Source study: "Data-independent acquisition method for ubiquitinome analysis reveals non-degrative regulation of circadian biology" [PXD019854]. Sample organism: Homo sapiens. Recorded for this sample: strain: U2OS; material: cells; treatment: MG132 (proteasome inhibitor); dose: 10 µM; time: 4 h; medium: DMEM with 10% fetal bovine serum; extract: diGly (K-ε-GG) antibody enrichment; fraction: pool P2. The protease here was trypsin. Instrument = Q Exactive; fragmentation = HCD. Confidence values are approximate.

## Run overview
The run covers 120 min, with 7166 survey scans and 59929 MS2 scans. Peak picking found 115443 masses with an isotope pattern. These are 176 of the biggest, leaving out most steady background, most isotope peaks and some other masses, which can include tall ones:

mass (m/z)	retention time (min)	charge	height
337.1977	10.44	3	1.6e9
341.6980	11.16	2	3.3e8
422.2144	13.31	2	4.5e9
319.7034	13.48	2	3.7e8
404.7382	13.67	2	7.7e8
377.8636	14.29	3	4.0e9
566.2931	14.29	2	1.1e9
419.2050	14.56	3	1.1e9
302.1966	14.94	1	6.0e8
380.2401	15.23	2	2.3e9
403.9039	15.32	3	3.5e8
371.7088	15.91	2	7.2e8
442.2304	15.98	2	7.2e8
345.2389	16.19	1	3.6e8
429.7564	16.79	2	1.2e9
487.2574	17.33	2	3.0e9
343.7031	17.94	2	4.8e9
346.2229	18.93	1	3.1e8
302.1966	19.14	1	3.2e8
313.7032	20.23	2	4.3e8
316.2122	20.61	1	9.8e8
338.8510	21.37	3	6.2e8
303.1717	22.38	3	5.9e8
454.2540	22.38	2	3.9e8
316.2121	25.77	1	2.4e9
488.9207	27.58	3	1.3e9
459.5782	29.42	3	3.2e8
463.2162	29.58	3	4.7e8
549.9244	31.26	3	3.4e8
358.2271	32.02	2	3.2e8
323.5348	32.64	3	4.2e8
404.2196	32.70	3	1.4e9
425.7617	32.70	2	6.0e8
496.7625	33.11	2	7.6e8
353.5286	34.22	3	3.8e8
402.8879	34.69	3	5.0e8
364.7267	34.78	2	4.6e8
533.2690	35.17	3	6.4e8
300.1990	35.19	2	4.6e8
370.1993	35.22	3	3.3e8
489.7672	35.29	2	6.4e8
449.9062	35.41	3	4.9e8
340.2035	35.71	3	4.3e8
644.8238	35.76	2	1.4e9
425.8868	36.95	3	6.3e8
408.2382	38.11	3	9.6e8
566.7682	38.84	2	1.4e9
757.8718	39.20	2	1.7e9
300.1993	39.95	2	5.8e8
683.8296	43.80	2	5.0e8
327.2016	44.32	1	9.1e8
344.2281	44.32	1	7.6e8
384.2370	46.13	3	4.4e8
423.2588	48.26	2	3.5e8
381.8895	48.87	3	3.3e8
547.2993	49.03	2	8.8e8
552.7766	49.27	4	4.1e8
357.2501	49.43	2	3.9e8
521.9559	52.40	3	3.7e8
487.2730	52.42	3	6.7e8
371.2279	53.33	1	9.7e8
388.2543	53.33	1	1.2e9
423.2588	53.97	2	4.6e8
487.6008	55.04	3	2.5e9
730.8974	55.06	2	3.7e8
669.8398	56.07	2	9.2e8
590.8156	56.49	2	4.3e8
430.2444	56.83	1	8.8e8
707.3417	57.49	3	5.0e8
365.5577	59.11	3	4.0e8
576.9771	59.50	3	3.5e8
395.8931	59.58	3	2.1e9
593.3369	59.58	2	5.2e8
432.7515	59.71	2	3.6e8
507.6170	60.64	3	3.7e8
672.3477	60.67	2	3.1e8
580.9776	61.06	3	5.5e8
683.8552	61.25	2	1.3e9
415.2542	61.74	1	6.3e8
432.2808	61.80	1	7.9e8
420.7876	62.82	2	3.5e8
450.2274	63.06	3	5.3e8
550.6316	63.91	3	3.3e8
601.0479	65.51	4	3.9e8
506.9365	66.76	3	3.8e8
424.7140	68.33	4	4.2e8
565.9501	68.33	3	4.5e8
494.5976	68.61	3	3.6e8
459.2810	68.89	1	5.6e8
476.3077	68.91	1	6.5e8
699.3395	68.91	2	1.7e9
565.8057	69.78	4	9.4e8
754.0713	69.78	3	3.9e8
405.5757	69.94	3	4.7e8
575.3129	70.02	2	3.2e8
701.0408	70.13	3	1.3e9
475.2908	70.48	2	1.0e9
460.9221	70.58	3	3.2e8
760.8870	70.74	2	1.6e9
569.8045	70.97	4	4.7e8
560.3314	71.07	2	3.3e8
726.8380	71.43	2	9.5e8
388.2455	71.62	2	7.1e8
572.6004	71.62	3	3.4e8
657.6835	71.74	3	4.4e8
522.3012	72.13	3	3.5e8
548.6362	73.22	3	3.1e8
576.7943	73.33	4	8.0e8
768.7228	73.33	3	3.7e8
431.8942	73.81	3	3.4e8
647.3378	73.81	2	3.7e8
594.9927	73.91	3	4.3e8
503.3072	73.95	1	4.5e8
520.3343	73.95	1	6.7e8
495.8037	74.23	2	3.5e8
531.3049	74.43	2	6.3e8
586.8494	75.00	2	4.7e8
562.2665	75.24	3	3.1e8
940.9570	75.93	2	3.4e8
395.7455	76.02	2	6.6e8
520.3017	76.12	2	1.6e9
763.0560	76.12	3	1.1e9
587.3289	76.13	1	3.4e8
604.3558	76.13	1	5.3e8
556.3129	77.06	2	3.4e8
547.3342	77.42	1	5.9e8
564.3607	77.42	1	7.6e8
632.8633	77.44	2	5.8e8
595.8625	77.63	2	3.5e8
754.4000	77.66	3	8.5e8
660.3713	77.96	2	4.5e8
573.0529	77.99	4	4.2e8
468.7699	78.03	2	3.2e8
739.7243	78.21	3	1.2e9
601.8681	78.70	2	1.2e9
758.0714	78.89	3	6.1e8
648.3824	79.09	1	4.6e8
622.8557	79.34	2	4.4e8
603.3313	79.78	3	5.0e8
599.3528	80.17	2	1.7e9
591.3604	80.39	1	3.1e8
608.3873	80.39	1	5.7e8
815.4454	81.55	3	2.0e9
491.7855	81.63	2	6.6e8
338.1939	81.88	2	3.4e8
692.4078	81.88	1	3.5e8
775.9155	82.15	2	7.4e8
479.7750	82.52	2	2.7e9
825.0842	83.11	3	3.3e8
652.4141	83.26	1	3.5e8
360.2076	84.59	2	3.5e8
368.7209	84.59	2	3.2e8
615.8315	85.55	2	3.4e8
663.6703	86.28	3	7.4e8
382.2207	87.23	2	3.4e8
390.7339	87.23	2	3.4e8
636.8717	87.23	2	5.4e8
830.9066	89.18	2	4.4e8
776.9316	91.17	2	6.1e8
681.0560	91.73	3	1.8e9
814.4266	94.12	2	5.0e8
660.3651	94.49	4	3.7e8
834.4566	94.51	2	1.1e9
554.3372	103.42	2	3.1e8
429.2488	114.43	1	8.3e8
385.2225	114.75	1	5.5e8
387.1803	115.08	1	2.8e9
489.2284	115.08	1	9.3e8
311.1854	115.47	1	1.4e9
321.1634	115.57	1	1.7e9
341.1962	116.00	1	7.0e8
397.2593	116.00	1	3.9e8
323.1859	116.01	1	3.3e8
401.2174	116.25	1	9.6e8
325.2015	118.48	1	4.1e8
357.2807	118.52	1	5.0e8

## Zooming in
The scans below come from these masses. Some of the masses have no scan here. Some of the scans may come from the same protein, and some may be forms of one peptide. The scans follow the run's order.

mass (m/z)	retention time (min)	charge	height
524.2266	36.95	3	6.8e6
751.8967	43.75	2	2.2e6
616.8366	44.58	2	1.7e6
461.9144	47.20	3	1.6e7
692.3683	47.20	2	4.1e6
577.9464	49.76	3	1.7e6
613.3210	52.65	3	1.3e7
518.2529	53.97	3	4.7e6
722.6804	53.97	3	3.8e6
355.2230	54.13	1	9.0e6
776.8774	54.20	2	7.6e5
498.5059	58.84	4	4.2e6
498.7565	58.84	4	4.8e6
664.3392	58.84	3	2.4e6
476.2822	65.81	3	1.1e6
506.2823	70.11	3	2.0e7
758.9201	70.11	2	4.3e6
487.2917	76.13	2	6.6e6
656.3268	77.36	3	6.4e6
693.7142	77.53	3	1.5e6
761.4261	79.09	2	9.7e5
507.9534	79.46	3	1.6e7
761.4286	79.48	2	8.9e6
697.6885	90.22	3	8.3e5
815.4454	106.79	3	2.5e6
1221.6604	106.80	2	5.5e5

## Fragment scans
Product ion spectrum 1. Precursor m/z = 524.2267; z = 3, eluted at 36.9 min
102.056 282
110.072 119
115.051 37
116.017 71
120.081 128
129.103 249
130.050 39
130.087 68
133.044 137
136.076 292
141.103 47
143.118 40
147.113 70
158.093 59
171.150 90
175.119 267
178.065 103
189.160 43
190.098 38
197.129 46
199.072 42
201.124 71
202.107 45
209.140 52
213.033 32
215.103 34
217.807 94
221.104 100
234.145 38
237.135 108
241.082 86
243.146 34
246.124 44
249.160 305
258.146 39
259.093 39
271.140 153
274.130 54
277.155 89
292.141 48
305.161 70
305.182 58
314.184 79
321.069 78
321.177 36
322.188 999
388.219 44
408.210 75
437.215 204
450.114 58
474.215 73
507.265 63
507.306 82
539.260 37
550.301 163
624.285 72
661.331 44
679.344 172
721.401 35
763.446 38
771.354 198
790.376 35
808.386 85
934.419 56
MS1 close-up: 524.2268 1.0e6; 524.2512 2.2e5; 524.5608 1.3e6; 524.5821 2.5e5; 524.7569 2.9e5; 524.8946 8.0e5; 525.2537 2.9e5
Peak identities:
imm(E) 102.06
imm(F) 120.08
imm(C(cam)) 133.04
y(1)-NH3 158.09
y(1) 175.12
y(2)-NH3 305.16
b(2) 314.18
y(2) 322.19
y(3) 437.22
internal-C[Carbamidomethyl]C[Carbamidomethyl]E 450.11
b(3) 474.22
y(4) 550.30
y(5)-H2O 661.33
y(5) 679.34
y(6)-H2O 790.38
y(6) 808.39
Candidates:
- AK[GG]C[Carbamidomethyl]C[Carbamidomethyl]EEELDFR (confidence 99%)

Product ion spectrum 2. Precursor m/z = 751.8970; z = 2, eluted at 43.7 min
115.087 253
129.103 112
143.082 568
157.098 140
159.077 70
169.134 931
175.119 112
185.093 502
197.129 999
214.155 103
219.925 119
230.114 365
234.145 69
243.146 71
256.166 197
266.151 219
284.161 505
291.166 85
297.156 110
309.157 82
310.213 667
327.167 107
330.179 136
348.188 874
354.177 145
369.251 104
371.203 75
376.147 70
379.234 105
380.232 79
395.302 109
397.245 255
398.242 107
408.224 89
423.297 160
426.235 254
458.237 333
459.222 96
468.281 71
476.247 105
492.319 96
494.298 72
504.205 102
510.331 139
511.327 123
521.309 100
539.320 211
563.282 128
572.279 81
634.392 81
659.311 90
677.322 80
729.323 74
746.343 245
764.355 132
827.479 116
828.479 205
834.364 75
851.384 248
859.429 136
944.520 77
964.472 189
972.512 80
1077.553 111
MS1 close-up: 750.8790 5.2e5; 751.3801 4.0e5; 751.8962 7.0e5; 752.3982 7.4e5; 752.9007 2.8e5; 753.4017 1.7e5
Peak identities:
a(2) 115.09
b(2) 143.08
b(3) 230.11
internal-SPV-H2O 266.15
internal-SPV 284.16
b(4)-H2O 309.16
internal-PVL 310.21
b(4) 327.17
y(2)-H2O 330.18
y(2) 348.19
internal-SSNS 376.15
internal-SPVL 397.25
a(5) 398.24
b(5)-H2O 408.22
internal-PVLL 423.30
b(5) 426.24
y(3)-H2O 458.24
y(3)-NH3 459.22
y(3) 476.25
internal-PVLLS 510.33
a(6) 511.33
b(6)-H2O 521.31
b(6) 539.32
y(4) 563.28
internal-NSQK[GG] 572.28
b(7)-H2O 634.39
y(5)-H2O 659.31
y(5) 677.32
y(6)-H2O 746.34
y(6) 764.36
y(7)-NH3 834.36
y(7) 851.38
y(8) 964.47
y(9) 1077.55
Candidates:
- AASPVLLSSNSQK[GG]S (confidence 99%)

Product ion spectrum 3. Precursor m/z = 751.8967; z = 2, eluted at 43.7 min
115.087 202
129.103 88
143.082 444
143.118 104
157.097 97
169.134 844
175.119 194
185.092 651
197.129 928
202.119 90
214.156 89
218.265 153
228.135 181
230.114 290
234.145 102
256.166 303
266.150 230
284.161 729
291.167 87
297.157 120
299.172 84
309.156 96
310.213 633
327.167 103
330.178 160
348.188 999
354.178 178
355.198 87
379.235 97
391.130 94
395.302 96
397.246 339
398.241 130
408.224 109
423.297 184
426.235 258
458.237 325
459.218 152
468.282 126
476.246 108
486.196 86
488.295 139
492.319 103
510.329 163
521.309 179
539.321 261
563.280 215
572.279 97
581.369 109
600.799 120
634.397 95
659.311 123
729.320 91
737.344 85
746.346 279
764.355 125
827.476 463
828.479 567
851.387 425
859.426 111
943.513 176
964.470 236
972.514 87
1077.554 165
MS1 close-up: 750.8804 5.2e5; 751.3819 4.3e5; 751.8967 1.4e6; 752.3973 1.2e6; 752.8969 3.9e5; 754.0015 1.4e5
The same precursor as scan 2 and at about the same time. Recurring here: that scan's b(6), y(2), y(3), y(4), y(6), y(7), y(8) and y(9).
Peak identities:
a(2) 115.09
b(2) 143.08
a(3) 202.12
b(3) 230.11
internal-SPV-H2O 266.15
internal-SPV 284.16
a(4) 299.17
b(4)-H2O 309.16
internal-PVL 310.21
b(4) 327.17
y(2)-H2O 330.18
y(2) 348.19
internal-ASPV 355.20
internal-SPVL 397.25
a(5) 398.24
b(5)-H2O 408.22
internal-PVLL 423.30
b(5) 426.24
y(3)-H2O 458.24
y(3)-NH3 459.22
y(3) 476.25
internal-PVLLS 510.33
b(6)-H2O 521.31
b(6) 539.32
y(4) 563.28
internal-NSQK[GG] 572.28
b(7)-H2O 634.40
y(5)-H2O 659.31
y(6)-H2O 746.35
y(6) 764.36
y(7) 851.39
y(8) 964.47
y(9) 1077.55
Candidates:
- AASPVLLSSNSQK[GG]S (confidence 99%)

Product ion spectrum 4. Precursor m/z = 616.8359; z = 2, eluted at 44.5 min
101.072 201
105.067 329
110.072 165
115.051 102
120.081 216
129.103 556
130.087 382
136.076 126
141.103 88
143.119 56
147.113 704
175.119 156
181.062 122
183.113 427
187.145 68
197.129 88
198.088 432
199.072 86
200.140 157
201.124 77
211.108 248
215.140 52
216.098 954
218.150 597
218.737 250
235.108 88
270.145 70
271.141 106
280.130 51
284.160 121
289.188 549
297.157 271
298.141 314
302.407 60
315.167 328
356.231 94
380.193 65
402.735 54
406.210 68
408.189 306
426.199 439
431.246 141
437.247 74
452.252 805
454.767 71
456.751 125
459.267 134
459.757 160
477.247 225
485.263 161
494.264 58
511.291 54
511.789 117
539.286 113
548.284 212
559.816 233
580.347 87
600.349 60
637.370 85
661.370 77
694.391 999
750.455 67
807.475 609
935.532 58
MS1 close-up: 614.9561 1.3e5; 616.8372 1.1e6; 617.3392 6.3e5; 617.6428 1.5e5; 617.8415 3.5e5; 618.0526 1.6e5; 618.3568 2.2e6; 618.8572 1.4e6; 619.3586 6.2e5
Peak identities:
imm(Q) 101.07
y(1)-H2O 129.10
y(1)-NH3 130.09
imm(Y) 136.08
y(1) 147.11
a(2) 183.11
internal-SQ-H2O 198.09
y(2)-H2O 200.14
y(2)-NH3 201.12
b(2) 211.11
internal-SQ 216.10
y(2) 218.15
internal-YA 235.11
a(3) 270.15
b(3)-H2O 280.13
y(3) 289.19
internal-VSQ-H2O 297.16
b(3) 298.14
internal-VSQ 315.17
internal-IK[GG] 356.23
internal-K[GG]Y 406.21
b(4)-H2O 408.19
b(4) 426.20
y(4) 452.25
y(7)-NH3++ 459.76
internal-K[GG]YA 477.25
a(5) 511.29
y(8)++ 511.79
b(5) 539.29
internal-K[GG]YAA 548.28
y(5) 694.39
y(6) 807.48
y(7) 935.53
Candidates:
- [Gln->pyro-Glu]-QVSQIK[GG]YAAK (confidence 99%)

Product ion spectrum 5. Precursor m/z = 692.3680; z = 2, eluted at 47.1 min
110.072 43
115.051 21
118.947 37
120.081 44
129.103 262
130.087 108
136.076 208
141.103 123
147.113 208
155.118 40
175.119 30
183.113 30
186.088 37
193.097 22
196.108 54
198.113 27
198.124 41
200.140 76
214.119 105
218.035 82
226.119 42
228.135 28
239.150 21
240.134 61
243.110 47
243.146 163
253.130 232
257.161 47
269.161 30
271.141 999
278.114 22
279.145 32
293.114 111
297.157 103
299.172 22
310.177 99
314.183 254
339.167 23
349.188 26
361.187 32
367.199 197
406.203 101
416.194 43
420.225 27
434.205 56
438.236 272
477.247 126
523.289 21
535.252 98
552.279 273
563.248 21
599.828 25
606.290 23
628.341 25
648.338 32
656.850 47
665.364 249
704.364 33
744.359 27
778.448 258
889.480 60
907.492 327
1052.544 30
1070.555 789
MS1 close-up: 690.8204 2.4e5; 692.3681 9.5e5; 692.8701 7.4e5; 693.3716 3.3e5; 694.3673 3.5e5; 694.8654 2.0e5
Peak identities:
y(1)-H2O 129.10
y(1)-NH3 130.09
imm(Y) 136.08
y(1) 147.11
internal-NA 186.09
internal-LN-CO 200.14
internal-LN 228.14
internal-NAG 243.11
internal-YE 293.11
b(2)-NH3 297.16
internal-LNA 299.17
y(2) 310.18
b(2) 314.18
y(3)-H2O 349.19
y(3) 367.20
y(4)-H2O 420.23
y(4) 438.24
b(3) 477.25
y(5)-NH3 535.25
y(5) 552.28
b(4) 606.29
y(6)-NH3 648.34
y(10)++ 656.85
y(6) 665.36
y(7) 778.45
y(8)-H2O 889.48
y(8) 907.49
y(9)-H2O 1052.54
y(9) 1070.56
Candidates:
- AK[GG]YELLNAGYK (confidence 99%)

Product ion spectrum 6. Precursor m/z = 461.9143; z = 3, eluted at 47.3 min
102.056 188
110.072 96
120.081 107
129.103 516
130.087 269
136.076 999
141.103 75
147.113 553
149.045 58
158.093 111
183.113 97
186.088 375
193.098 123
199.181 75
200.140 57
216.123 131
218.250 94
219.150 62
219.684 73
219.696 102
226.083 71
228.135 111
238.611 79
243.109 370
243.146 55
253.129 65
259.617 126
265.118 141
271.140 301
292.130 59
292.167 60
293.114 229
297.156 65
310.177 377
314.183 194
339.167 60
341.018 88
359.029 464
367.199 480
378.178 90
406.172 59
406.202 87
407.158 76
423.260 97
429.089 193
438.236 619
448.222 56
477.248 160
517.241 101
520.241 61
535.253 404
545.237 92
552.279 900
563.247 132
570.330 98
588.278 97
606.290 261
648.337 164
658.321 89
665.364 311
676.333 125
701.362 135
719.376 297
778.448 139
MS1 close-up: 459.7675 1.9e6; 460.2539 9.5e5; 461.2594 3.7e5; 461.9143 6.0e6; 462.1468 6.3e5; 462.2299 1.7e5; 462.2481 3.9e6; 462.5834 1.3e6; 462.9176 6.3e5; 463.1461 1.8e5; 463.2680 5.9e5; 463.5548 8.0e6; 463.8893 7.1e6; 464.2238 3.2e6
The same neutral mass as scan 5, at another charge and at about the same time. Recurring here: that scan's b(4), y(1), y(2), y(3), y(4), y(5), y(6) and y(7).
Peak identities:
imm(E) 102.06
y(1)-H2O 129.10
y(1)-NH3 130.09
imm(Y) 136.08
y(1) 147.11
internal-NA-CO 158.09
internal-NA 186.09
internal-LN-CO 200.14
internal-LN 228.14
internal-NAG 243.11
internal-YE-CO 265.12
internal-AGY 292.13
y(2)-H2O 292.17
internal-YE 293.11
b(2)-NH3 297.16
y(2) 310.18
b(2) 314.18
y(3) 367.20
internal-NAGY 406.17
y(4) 438.24
b(3) 477.25
y(5)-NH3 535.25
y(5) 552.28
b(4)-H2O 588.28
b(4) 606.29
y(6)-NH3 648.34
y(6) 665.36
b(5)-H2O 701.36
b(5) 719.38
y(7) 778.45
Candidates:
- AK[GG]YELLNAGYK (confidence 99%)

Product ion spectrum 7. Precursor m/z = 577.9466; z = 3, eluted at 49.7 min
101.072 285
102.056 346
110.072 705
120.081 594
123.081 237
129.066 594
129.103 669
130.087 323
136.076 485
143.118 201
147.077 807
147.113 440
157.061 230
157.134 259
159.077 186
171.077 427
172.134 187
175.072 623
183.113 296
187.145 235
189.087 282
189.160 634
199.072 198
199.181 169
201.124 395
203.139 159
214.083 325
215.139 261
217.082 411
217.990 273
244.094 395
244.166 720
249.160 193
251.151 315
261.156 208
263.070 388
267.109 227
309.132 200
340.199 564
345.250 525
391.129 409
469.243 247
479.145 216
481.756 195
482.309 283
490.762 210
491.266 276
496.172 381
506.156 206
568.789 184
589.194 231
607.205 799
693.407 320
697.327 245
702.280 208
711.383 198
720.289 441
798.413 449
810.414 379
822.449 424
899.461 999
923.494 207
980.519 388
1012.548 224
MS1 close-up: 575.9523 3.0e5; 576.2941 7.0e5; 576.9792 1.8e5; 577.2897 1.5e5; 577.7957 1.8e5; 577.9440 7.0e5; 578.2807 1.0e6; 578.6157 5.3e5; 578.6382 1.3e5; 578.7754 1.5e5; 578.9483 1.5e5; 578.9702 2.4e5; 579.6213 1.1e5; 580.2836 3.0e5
Peak identities:
imm(Q) 101.07
imm(E) 102.06
imm(H) 110.07
a(2) 189.09
b(2)-H2O 199.07
y(2) 203.14
b(2) 217.08
y(3) 340.20
internal-M[Oxidation]DQ 391.13
y(4) 469.24
b(4) 479.15
internal-DM[Oxidation]DQ 506.16
b(5)-H2O 589.19
b(5) 607.21
b(6)-H2O 702.28
y(5) 711.38
b(6) 720.29
y(6) 798.41
y(7) 899.46
y(8) 1012.55
Candidates:
- TDM[Oxidation]DQIITSK[GG]EHLA (confidence 99%)

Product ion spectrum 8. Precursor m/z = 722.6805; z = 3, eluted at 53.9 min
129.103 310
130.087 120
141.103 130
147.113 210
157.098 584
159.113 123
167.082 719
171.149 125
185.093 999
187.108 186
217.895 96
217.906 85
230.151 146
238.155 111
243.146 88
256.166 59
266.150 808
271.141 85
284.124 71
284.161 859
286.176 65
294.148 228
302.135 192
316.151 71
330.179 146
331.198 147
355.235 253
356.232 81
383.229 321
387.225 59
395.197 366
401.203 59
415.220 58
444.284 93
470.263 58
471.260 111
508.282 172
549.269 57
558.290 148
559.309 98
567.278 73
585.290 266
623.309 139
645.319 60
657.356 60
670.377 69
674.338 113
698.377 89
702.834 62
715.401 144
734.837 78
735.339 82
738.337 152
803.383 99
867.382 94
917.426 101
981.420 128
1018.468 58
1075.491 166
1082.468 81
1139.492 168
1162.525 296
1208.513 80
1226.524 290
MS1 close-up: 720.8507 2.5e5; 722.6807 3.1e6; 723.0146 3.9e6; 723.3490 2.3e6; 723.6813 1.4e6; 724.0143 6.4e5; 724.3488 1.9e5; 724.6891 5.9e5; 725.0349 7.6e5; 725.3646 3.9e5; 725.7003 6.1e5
Peak identities:
y(1)-H2O 129.10
y(1)-NH3 130.09
y(1) 147.11
a(2) 157.10
internal-SV-CO 159.11
b(2)-H2O 167.08
b(2) 185.09
internal-SV 187.11
y(2)-CH4SO 230.15
a(3) 256.17
b(3)-H2O 266.15
internal-VSD-H2O 284.12
b(3) 284.16
internal-SVV 286.18
y(2) 294.15
internal-VSD 302.14
internal-SDL 316.15
internal-K[GG]S 330.18
y(3)-CH4SO 331.20
a(4) 355.24
internal-LK[GG] 356.23
b(4) 383.23
y(3) 395.20
internal-VVSD 401.20
internal-VSDL 415.22
y(4)-CH4SO 444.28
b(5) 470.26
internal-DLK[GG] 471.26
y(4) 508.28
internal-SDLK[GG] 558.29
y(5)-CH4SO 559.31
b(6)-H2O 567.28
b(6) 585.29
y(5) 623.31
a(7) 670.38
y(6)-CH4SO 674.34
b(7) 698.38
y(12)-CH4SO++ 702.83
y(12)++ 734.84
y(12)++ 13C 735.34
y(6) 738.34
y(7)-CH4SO 803.38
y(7) 867.38
y(8)-CH4SO 917.43
y(8) 981.42
y(9)-CH4SO 1018.47
y(10)-CH4SO 1075.49
y(9) 1082.47
y(10) 1139.49
y(11)-CH4SO 1162.53
y(11)-H2O 1208.51
y(11) 1226.52
Candidates:
- PSVVSDLK[GG]SGTNEDDLTM[Oxidation]K (confidence 99%)

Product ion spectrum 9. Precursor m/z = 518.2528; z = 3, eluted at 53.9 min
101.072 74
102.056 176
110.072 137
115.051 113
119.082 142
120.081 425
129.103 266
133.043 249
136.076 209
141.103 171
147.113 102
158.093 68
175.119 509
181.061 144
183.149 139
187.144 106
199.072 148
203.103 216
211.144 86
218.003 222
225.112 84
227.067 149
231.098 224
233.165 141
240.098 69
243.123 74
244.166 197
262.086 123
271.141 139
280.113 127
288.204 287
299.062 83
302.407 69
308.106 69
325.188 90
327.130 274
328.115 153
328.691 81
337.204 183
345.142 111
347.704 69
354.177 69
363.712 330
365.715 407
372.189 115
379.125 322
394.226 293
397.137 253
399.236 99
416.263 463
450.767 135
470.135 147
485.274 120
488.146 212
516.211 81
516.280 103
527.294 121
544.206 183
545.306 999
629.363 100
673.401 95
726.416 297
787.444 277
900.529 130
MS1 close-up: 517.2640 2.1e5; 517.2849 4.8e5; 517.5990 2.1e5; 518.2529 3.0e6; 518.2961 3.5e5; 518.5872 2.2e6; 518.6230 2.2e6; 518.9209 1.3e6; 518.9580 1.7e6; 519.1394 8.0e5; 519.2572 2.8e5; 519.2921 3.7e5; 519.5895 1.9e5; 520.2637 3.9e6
Peak identities:
imm(Q) 101.07
a(1) 102.06
imm(F) 120.08
imm(C(cam)) 133.04
y(1)-NH3 158.09
y(1) 175.12
b(2)-H2O 227.07
y(2) 288.20
b(3)-H2O 328.12
y(5)++ 394.23
y(3)-NH3 399.24
y(3) 416.26
y(6)++ 450.77
internal-LK[GG]E 485.27
b(4)-H2O 488.15
y(4)-H2O 527.29
y(4) 545.31
y(5) 787.44
y(6) 900.53
Candidates:
- EDTC[Carbamidomethyl]FLK[GG]EQLR (confidence 99%)

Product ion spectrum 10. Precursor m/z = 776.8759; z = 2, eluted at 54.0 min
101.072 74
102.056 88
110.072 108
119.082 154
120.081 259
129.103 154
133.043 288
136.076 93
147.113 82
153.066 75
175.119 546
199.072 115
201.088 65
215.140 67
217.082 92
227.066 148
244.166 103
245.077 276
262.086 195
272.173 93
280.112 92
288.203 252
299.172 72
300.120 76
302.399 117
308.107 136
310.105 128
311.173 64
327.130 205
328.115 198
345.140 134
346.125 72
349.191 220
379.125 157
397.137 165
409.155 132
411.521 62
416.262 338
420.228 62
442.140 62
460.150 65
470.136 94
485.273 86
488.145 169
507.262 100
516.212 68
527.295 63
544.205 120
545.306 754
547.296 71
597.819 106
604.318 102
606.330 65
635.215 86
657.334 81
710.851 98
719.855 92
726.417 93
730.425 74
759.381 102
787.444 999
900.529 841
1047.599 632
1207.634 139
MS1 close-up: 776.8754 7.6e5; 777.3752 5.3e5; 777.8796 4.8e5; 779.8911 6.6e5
Same neutral mass as scan 9, at another charge and at about the same time. The peaks in common include scan 9's y(1), y(2), y(3), y(4), y(5) and y(6).
Peak identities:
imm(Q) 101.07
a(1) 102.06
imm(F) 120.08
imm(C(cam)) 133.04
y(1) 175.12
a(2) 217.08
b(2)-H2O 227.07
b(2) 245.08
internal-TC[Carbamidomethyl] 262.09
internal-C[Carbamidomethyl]F-CO 280.11
y(2) 288.20
internal-C[Carbamidomethyl]F 308.11
b(3)-H2O 328.12
b(3) 346.13
internal-TC[Carbamidomethyl]F 409.16
y(3) 416.26
internal-LK[GG]E 485.27
b(4)-H2O 488.15
y(4)-H2O 527.30
y(4) 545.31
y(8)++ 604.32
b(5)-H2O 635.22
y(5) 787.44
y(6) 900.53
y(7) 1047.60
y(8) 1207.63
Candidates:
- EDTC[Carbamidomethyl]FLK[GG]EQLR (confidence 99%)

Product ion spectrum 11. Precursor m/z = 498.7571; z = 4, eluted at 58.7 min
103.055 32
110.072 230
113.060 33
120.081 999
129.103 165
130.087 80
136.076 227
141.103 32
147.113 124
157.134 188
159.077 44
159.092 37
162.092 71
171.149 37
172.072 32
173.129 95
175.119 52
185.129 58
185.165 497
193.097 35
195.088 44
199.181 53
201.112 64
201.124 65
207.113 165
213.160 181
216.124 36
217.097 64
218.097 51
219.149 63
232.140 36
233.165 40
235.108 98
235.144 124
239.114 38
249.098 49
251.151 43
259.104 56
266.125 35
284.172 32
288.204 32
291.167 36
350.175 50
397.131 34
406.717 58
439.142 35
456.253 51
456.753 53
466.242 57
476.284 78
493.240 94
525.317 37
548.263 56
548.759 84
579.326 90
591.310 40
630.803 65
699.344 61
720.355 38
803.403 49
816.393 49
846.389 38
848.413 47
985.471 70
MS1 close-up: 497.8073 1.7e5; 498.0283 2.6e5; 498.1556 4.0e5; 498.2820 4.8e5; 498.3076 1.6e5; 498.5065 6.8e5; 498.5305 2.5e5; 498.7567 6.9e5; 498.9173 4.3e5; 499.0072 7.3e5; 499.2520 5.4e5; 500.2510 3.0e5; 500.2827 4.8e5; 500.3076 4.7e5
Peak identities:
imm(H) 110.07
imm(F) 120.08
y(1)-H2O 129.10
y(1)-NH3 130.09
y(1) 147.11
internal-GN 172.07
a(2) 185.17
internal-FS-CO 207.11
b(2) 213.16
internal-FS-H2O 217.10
internal-FS 235.11
internal-SGN 259.10
internal-QH 266.13
y(3) 476.28
y(7)++ 493.24
y(8)-H2O++ 548.26
y(8)-NH3++ 548.76
y(4) 591.31
y(9)++ 630.80
y(5) 720.36
y(13)++ 816.39
y(6) 848.41
y(7) 985.47
Candidates:
- IVFSGNLFQHQEDSK[GG]K as its M+1 isotope (confidence 99%)

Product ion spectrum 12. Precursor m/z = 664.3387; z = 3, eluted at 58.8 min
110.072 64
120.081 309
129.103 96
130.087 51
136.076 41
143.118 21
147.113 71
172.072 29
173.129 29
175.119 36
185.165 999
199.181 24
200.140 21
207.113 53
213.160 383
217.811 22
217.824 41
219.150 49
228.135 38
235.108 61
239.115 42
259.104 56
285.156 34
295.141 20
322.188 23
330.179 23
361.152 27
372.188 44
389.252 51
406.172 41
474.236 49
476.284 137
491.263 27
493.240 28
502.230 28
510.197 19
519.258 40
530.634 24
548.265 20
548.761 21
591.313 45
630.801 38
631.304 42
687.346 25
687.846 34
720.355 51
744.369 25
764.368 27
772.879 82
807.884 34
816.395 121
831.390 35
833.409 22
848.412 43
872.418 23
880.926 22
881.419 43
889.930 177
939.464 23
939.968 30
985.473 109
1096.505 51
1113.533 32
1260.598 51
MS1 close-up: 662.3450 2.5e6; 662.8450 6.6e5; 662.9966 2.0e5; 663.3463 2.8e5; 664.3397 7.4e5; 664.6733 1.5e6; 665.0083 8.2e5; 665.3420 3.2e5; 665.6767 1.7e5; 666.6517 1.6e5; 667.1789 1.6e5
Peak identities:
imm(H) 110.07
imm(F) 120.08
y(1)-H2O 129.10
y(1)-NH3 130.09
y(1) 147.11
internal-GN 172.07
a(2) 185.17
internal-NL-CO 200.14
internal-FS-CO 207.11
b(2) 213.16
internal-NL 228.14
internal-FS 235.11
internal-SGN 259.10
internal-GNL 285.16
internal-SK[GG] 330.18
internal-SGNL 372.19
y(2) 389.25
internal-FSGN 406.17
y(3) 476.28
y(7)++ 493.24
internal-HQED 510.20
y(8)-H2O++ 548.27
y(8)-NH3++ 548.76
y(4) 591.31
y(9)++ 630.80
y(9)++ 13C 631.30
y(10)++ 687.35
y(10)++ 13C 687.85
y(5) 720.36
y(11)++ 744.37
y(12)-NH3++ 764.37
y(12)++ 772.88
y(13)-NH3++ 807.88
y(13)++ 816.40
y(6)-NH3 831.39
y(6) 848.41
y(14)-H2O++ 880.93
y(14)-NH3++ 881.42
y(14)++ 889.93
y(15)++ 939.46
y(15)++ 13C 939.97
y(7) 985.47
y(8)-NH3 1096.51
y(8) 1113.53
y(9) 1260.60
Candidates:
- IVFSGNLFQHQEDSK[GG]K (confidence 99%)

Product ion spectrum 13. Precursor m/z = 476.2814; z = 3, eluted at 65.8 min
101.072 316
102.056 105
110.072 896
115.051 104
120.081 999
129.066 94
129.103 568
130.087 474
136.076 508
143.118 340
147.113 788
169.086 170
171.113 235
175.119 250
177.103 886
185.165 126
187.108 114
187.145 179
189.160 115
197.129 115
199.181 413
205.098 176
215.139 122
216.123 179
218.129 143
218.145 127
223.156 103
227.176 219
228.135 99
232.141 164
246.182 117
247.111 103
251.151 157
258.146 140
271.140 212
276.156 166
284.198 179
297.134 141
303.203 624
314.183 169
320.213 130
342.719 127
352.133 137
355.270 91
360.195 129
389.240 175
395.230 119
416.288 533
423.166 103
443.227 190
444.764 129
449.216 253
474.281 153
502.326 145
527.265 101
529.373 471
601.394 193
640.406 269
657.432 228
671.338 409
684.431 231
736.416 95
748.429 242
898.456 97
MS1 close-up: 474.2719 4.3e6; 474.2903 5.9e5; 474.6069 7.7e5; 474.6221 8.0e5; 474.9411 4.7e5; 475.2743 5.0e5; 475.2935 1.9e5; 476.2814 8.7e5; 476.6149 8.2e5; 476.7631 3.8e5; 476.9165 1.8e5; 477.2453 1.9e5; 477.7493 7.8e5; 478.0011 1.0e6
Peak identities:
imm(Q) 101.07
imm(E) 102.06
y(1)-H2O 129.10
y(1)-NH3 130.09
y(1) 147.11
y(2) 246.18
internal-IIG 284.20
y(3) 303.20
b(2) 314.18
y(4) 416.29
b(3) 443.23
y(5) 529.37
y(6)-NH3 640.41
y(6) 657.43
b(5) 671.34
Candidates:
- AK[GG]ELDVQIIGVK (confidence 99%)

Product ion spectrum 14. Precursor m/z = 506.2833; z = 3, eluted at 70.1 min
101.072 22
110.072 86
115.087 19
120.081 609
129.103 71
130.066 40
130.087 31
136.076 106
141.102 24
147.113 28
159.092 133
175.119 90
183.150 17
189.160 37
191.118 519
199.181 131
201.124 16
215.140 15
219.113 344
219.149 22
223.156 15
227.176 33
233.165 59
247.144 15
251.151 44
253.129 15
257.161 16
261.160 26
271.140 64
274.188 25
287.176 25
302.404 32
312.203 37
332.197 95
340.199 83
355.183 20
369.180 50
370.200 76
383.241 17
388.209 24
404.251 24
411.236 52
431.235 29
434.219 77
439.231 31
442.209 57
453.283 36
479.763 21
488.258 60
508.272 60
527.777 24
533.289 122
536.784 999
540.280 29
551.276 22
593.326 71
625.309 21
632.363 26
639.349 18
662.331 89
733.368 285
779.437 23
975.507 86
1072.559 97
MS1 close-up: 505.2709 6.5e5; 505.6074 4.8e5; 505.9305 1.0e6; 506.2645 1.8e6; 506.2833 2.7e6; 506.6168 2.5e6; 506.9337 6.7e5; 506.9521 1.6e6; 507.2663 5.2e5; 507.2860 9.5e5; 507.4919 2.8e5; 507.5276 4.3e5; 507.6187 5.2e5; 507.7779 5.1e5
Peak identities:
imm(F) 120.08
y(1) 175.12
a(2) 191.12
internal-IL-CO 199.18
b(2) 219.11
internal-IL 227.18
internal-FI-CO 233.17
y(2)-NH3 257.16
internal-FI 261.16
y(2) 274.19
internal-PK[GG]-CO 312.20
b(3) 332.20
internal-PK[GG] 340.20
internal-PK[GG]A 411.24
y(3) 434.22
internal-LPK[GG] 453.28
y(7)++ 488.26
y(8)-H2O++ 527.78
y(4) 533.29
y(8)++ 536.78
internal-PK[GG]AE 540.28
y(9)++ 593.33
internal-PK[GG]AEV 639.35
y(5) 662.33
y(6) 733.37
y(7) 975.51
y(8) 1072.56
Candidates:
- AFILPK[GG]AEVC[Carbamidomethyl]VR (confidence 99%)

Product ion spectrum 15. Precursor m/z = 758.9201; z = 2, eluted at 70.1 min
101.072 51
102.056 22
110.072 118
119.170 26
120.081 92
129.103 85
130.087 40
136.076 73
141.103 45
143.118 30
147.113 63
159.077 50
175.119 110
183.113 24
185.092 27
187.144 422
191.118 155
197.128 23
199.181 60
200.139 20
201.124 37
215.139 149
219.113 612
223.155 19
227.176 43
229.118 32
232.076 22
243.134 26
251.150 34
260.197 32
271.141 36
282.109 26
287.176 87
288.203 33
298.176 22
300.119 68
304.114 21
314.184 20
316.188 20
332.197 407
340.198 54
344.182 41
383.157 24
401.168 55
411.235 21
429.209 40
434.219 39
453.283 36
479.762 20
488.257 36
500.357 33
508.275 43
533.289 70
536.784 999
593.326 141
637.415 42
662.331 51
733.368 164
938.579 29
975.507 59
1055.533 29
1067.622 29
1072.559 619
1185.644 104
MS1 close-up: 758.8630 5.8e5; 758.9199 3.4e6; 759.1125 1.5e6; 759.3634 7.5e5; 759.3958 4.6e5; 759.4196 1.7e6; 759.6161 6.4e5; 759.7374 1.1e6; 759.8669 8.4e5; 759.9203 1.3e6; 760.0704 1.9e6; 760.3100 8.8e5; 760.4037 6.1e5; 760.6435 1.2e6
The same neutral mass as scan 14, in a different charge state and at about the same time. The peaks in common include that scan's y(4), y(5), y(6), y(7), y(7)++, y(8), y(8)++ and y(9)++.
Peak identities:
imm(E) 102.06
imm(F) 120.08
y(1) 175.12
a(2) 191.12
internal-IL-CO 199.18
internal-EV-CO 201.12
b(2) 219.11
internal-IL 227.18
internal-EV 229.12
b(3)-H2O 314.18
b(3) 332.20
internal-PK[GG] 340.20
internal-PK[GG]A 411.24
y(3) 434.22
internal-LPK[GG] 453.28
y(7)++ 488.26
y(4) 533.29
y(8)++ 536.78
y(9)++ 593.33
y(5) 662.33
y(6) 733.37
y(7) 975.51
y(8)-NH3 1055.53
y(8) 1072.56
y(9) 1185.64
Candidates:
- AFILPK[GG]AEVC[Carbamidomethyl]VR (confidence 99%)

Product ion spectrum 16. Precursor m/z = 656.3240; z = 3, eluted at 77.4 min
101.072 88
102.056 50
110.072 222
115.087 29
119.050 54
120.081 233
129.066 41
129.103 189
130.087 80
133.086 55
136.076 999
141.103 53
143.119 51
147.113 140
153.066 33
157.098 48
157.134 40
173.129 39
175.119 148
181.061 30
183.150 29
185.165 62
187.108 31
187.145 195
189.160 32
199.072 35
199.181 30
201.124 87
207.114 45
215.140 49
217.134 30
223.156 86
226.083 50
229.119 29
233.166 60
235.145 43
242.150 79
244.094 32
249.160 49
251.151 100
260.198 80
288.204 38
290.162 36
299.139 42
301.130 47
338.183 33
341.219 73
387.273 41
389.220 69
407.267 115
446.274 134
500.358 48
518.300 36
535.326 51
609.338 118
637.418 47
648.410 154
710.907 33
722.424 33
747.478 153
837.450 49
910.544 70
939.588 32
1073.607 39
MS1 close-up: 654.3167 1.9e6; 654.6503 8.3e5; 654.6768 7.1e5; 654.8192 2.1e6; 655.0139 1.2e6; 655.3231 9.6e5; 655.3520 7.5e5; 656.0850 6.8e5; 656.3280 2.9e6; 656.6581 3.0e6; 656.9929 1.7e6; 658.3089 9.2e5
Peak identities:
imm(Q) 101.07
a(1) 102.06
imm(F) 120.08
y(1)-H2O 129.10
y(1)-NH3 130.09
imm(Y) 136.08
y(1) 147.11
b(2)-H2O 226.08
internal-LQ 242.15
b(2) 244.09
y(2) 260.20
internal-VLQ 341.22
internal-LQF 389.22
y(3) 407.27
y(4)-NH3 518.30
y(4) 535.33
y(5) 648.41
y(6) 747.48
y(7) 910.54
y(8) 1073.61
Candidates:
- ENSK[GG]SSM[Oxidation]YYVLQFLK (confidence 99%)

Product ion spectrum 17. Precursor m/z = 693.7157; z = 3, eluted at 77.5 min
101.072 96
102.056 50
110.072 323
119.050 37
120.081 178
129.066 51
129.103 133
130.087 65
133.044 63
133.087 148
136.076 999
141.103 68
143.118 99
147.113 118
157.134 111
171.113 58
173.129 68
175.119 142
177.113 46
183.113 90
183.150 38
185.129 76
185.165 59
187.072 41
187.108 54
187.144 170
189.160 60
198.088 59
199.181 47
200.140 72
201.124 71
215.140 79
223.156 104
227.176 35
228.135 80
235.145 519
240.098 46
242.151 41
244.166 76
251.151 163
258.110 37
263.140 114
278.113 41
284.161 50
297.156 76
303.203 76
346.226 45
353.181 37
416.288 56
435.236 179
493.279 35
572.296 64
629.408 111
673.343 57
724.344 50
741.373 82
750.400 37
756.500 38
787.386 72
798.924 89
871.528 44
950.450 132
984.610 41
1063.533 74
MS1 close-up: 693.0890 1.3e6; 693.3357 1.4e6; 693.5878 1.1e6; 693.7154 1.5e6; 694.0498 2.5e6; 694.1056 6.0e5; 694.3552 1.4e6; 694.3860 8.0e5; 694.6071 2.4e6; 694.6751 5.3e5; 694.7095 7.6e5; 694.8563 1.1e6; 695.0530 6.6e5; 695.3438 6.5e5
Relative to scan 13, the neutral mass is about 652.30 Da heavier. Shared peaks include that scan's y(1), y(3) and y(4).
Peak identities:
imm(Q) 101.07
imm(E) 102.06
imm(H) 110.07
y(1)-H2O 129.10
y(1)-NH3 130.09
imm(C(cam)) 133.04
y(1) 147.11
a(2) 223.16
b(2) 251.15
y(3) 303.20
b(3)-H2O 346.23
y(4) 416.29
b(4) 493.28
b(6) 724.34
y(7) 756.50
y(8) 871.53
y(9) 984.61
Candidates:
- HLLEC[Carbamidomethyl]AK[GG]ELDVQIIGVK (confidence 99%)

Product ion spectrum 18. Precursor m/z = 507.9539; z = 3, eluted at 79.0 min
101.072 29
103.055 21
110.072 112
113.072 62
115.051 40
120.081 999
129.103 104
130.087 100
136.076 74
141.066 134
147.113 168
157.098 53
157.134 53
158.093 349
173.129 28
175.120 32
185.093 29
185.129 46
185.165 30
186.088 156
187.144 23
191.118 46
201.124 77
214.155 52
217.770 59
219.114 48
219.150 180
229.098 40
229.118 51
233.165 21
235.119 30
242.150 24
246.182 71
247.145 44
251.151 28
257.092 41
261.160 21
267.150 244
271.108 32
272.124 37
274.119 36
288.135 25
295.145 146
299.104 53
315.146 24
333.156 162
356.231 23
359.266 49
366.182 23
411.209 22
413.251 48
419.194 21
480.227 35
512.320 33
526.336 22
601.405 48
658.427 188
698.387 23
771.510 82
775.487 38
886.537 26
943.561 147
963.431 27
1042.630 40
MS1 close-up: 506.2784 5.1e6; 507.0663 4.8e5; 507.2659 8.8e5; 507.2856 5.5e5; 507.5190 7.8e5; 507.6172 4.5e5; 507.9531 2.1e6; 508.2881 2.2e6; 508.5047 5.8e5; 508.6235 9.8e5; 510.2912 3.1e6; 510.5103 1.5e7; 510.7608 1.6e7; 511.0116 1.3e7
Peak identities:
imm(F) 120.08
y(1)-H2O 129.10
y(1)-NH3 130.09
y(1) 147.11
internal-VG 157.10
a(2) 158.09
b(2) 186.09
internal-AF-CO 191.12
internal-DL-CO 201.12
internal-AF 219.11
internal-FV-CO 219.15
internal-DL 229.12
y(2) 246.18
internal-FV 247.15
internal-FF-CO 267.15
internal-VGD 272.12
internal-FF 295.15
b(3)-H2O 315.15
b(3) 333.16
internal-K[GG]I 356.23
y(3) 359.27
internal-AFF 366.18
internal-LGK[GG] 413.25
internal-FVGD 419.19
b(4) 480.23
internal-GK[GG]IV 512.32
internal-LGK[GG]I 526.34
y(4) 601.41
y(5) 658.43
y(6) 771.51
y(7) 886.54
y(8) 943.56
y(9) 1042.63
Candidates:
- NAFFVGDLGK[GG]IVK (confidence 99%)

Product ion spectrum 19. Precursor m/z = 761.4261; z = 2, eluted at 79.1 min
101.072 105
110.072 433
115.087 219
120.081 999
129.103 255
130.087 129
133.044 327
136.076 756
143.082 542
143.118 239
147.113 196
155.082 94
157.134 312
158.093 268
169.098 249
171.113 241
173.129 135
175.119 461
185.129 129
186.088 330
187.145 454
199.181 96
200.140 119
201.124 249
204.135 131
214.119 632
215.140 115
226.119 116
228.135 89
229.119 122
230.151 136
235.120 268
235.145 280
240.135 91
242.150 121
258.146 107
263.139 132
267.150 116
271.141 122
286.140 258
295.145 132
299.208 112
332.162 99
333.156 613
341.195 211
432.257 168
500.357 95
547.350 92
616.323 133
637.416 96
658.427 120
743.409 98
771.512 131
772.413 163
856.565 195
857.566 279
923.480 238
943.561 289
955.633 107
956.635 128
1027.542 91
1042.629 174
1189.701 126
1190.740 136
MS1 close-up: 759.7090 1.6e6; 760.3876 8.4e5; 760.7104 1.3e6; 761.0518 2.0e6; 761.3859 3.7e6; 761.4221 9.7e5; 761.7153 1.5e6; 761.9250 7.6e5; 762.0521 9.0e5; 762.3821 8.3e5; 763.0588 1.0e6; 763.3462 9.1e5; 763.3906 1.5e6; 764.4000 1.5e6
Same neutral mass as scan 18, in a different charge state and at about the same time. The peaks in common include scan 18's b(2), b(3), y(1), y(5), y(6), y(8) and y(9).
Peak identities:
imm(F) 120.08
y(1)-H2O 129.10
y(1)-NH3 130.09
y(1) 147.11
a(2) 158.09
b(2) 186.09
internal-GDL 286.14
b(3) 333.16
y(5) 658.43
y(6) 771.51
y(8) 943.56
y(9) 1042.63
y(10) 1189.70
Candidates:
- NAFFVGDLGK[GG]IVK (confidence 99%)

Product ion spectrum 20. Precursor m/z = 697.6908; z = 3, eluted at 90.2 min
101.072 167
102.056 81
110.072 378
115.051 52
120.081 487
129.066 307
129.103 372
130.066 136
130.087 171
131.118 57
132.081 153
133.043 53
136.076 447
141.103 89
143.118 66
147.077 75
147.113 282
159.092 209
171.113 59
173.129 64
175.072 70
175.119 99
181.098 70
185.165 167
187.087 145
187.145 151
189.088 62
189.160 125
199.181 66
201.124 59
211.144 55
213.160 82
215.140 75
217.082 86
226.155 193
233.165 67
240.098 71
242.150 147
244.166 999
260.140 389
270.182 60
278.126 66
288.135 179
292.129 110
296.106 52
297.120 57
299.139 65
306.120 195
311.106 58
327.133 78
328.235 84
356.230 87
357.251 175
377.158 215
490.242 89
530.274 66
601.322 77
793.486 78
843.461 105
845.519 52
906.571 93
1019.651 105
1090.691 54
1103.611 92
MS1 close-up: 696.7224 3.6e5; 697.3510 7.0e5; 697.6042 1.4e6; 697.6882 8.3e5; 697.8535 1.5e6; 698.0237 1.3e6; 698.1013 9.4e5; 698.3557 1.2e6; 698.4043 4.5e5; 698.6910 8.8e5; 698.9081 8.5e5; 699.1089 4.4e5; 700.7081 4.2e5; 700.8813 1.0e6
Peak identities:
imm(Q) 101.07
imm(E) 102.06
imm(F) 120.08
y(1)-H2O 129.10
y(1)-NH3 130.09
imm(Y) 136.08
a(2) 147.08
y(1) 147.11
b(2) 175.07
y(2)-H2O 226.16
y(2) 244.17
y(3) 357.25
y(5) 601.32
y(6) 843.46
y(8) 1103.61
Candidates:
- SSM[Oxidation]YYVLQFLK[GG]EDLPK (confidence 90%)

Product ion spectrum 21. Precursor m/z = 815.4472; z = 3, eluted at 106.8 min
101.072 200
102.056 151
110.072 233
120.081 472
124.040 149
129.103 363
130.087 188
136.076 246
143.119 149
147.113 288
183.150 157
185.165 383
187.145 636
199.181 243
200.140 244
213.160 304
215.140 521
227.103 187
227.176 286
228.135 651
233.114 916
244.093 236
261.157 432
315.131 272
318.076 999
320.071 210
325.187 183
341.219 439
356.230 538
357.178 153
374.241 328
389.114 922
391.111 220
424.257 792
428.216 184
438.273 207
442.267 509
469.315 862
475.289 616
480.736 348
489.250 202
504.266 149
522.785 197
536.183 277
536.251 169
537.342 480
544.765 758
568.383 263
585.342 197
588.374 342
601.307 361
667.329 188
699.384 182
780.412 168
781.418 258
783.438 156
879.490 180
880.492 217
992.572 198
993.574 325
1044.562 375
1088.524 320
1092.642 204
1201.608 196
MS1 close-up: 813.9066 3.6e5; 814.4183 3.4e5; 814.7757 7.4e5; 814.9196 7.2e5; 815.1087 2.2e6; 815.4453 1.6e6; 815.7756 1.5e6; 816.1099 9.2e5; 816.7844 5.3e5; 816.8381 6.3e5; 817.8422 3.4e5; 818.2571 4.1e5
Peak identities:
imm(Q) 101.07
imm(E) 102.06
imm(F) 120.08
a(2) 183.15
y(2) 233.11
b(4) 325.19
b(5) 438.27
b(6) 585.34
b(7) 699.38
b(10) 1088.52
b(11) 1201.61
Candidates:
- LPGGLFNM[Oxidation]NQLLANEIK[GG]LLVD as its M+2 isotope (confidence 90%)

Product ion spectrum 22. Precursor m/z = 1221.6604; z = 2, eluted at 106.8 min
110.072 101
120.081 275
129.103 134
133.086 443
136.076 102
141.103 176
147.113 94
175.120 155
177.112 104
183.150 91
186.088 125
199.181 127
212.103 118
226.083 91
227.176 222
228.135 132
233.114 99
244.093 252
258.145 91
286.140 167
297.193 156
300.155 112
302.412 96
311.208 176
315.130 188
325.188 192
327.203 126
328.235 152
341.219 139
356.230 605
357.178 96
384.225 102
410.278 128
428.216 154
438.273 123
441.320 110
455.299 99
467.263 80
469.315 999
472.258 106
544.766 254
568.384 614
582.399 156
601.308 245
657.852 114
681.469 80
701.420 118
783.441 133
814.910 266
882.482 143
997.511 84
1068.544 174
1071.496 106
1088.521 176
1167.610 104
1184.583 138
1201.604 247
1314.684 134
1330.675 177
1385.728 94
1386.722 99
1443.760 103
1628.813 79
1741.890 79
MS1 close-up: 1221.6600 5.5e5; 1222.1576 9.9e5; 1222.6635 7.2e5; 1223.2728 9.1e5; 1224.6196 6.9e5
Peak identities:
imm(F) 120.08
a(2) 183.15
y(2) 233.11
a(4) 297.19
b(4) 325.19
a(5) 410.28
b(5) 438.27
y(5) 701.42
b(10)-NH3 1071.50
b(10) 1088.52
b(11)-NH3 1184.58
b(11) 1201.60
b(12) 1314.68
b(13) 1385.73
b(13) 13C 1386.72
b(15) 1628.81
b(16) 1741.89
Candidates:
- LPGGLFNM[Oxidation]NQLLANEIK[GG]LLVD (confidence 90%)
Probable second peptide in the scan: DGIFSESTFNSPQGVAIMNNIIYVADTENHLIR (3+, m/z 1222.60): y(1) 175.12, b(3) 286.14, y(7) 882.48, y(8) 997.51, y(9) 1068.54, y(10) 1167.61, y(11) 1330.68, y(12) 1443.76

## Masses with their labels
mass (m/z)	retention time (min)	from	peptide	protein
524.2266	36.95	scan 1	AK[GG]C[Carbamidomethyl]C[Carbamidomethyl]EEELDFR	RIMKLB
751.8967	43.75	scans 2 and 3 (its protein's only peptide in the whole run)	AASPVLLSSNSQK[GG]S	ELK3 (rests on one peptide)
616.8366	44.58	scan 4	[Gln->pyro-Glu]-QVSQIK[GG]YAAK	AZIN1
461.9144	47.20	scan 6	AK[GG]YELLNAGYK	POLR3A
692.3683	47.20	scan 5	AK[GG]YELLNAGYK	POLR3A
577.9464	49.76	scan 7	TDM[Oxidation]DQIITSK[GG]EHLA	NIBAN2
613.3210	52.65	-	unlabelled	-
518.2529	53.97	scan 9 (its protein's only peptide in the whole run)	EDTC[Carbamidomethyl]FLK[GG]EQLR	TAX1BP1 (rests on one peptide)
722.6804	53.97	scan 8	PSVVSDLK[GG]SGTNEDDLTM[Oxidation]K	POLR3A
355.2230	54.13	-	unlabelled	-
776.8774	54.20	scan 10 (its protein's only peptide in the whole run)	EDTC[Carbamidomethyl]FLK[GG]EQLR	TAX1BP1 (rests on one peptide)
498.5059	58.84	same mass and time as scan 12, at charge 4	IVFSGNLFQHQEDSK[GG]K	NIBAN2
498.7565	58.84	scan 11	IVFSGNLFQHQEDSK[GG]K as its M+1 isotope	NIBAN2
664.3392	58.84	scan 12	IVFSGNLFQHQEDSK[GG]K	NIBAN2
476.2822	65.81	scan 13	AK[GG]ELDVQIIGVK	AZIN1
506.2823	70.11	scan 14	AFILPK[GG]AEVC[Carbamidomethyl]VR	NIBAN2
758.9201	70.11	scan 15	AFILPK[GG]AEVC[Carbamidomethyl]VR	NIBAN2
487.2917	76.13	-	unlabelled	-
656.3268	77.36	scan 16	ENSK[GG]SSM[Oxidation]YYVLQFLK	POLR3A
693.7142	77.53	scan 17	HLLEC[Carbamidomethyl]AK[GG]ELDVQIIGVK	AZIN1
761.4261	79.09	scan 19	NAFFVGDLGK[GG]IVK	AZIN1
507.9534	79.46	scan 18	NAFFVGDLGK[GG]IVK	AZIN1
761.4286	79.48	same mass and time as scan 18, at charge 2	NAFFVGDLGK[GG]IVK	AZIN1
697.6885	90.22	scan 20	SSM[Oxidation]YYVLQFLK[GG]EDLPK	POLR3A
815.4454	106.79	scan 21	LPGGLFNM[Oxidation]NQLLANEIK[GG]LLVD as its M+2 isotope	RIMKLB
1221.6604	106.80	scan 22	LPGGLFNM[Oxidation]NQLLANEIK[GG]LLVD	RIMKLB

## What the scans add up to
- Scans 1, 21 and 22: 2 peptides of Beta-citrylglutamate synthase B (RIMKLB, Q9ULI2). These scans cover residues 32-42 and 366-386 of its 386 residues.
- Scans 4, 13, 17, 18 and 19: 4 peptides of Antizyme inhibitor 1 (AZIN1, O14977). These scans cover residues 38-50, 116-125 and 179-195 of its 448 residues.
- Scans 5, 6, 8, 16 and 20: 4 peptides of DNA-directed RNA polymerase III subunit RPC1 (POLR3A, O14802). These scans cover residues 264-282, 712-722 and 1179-1198 of its 1390 residues.
- Scans 7, 11, 12, 14 and 15: 3 peptides of Protein Niban 2 (NIBAN2, Q96TA1). These scans cover residues 69-84, 307-320 and 325-336 of its 746 residues.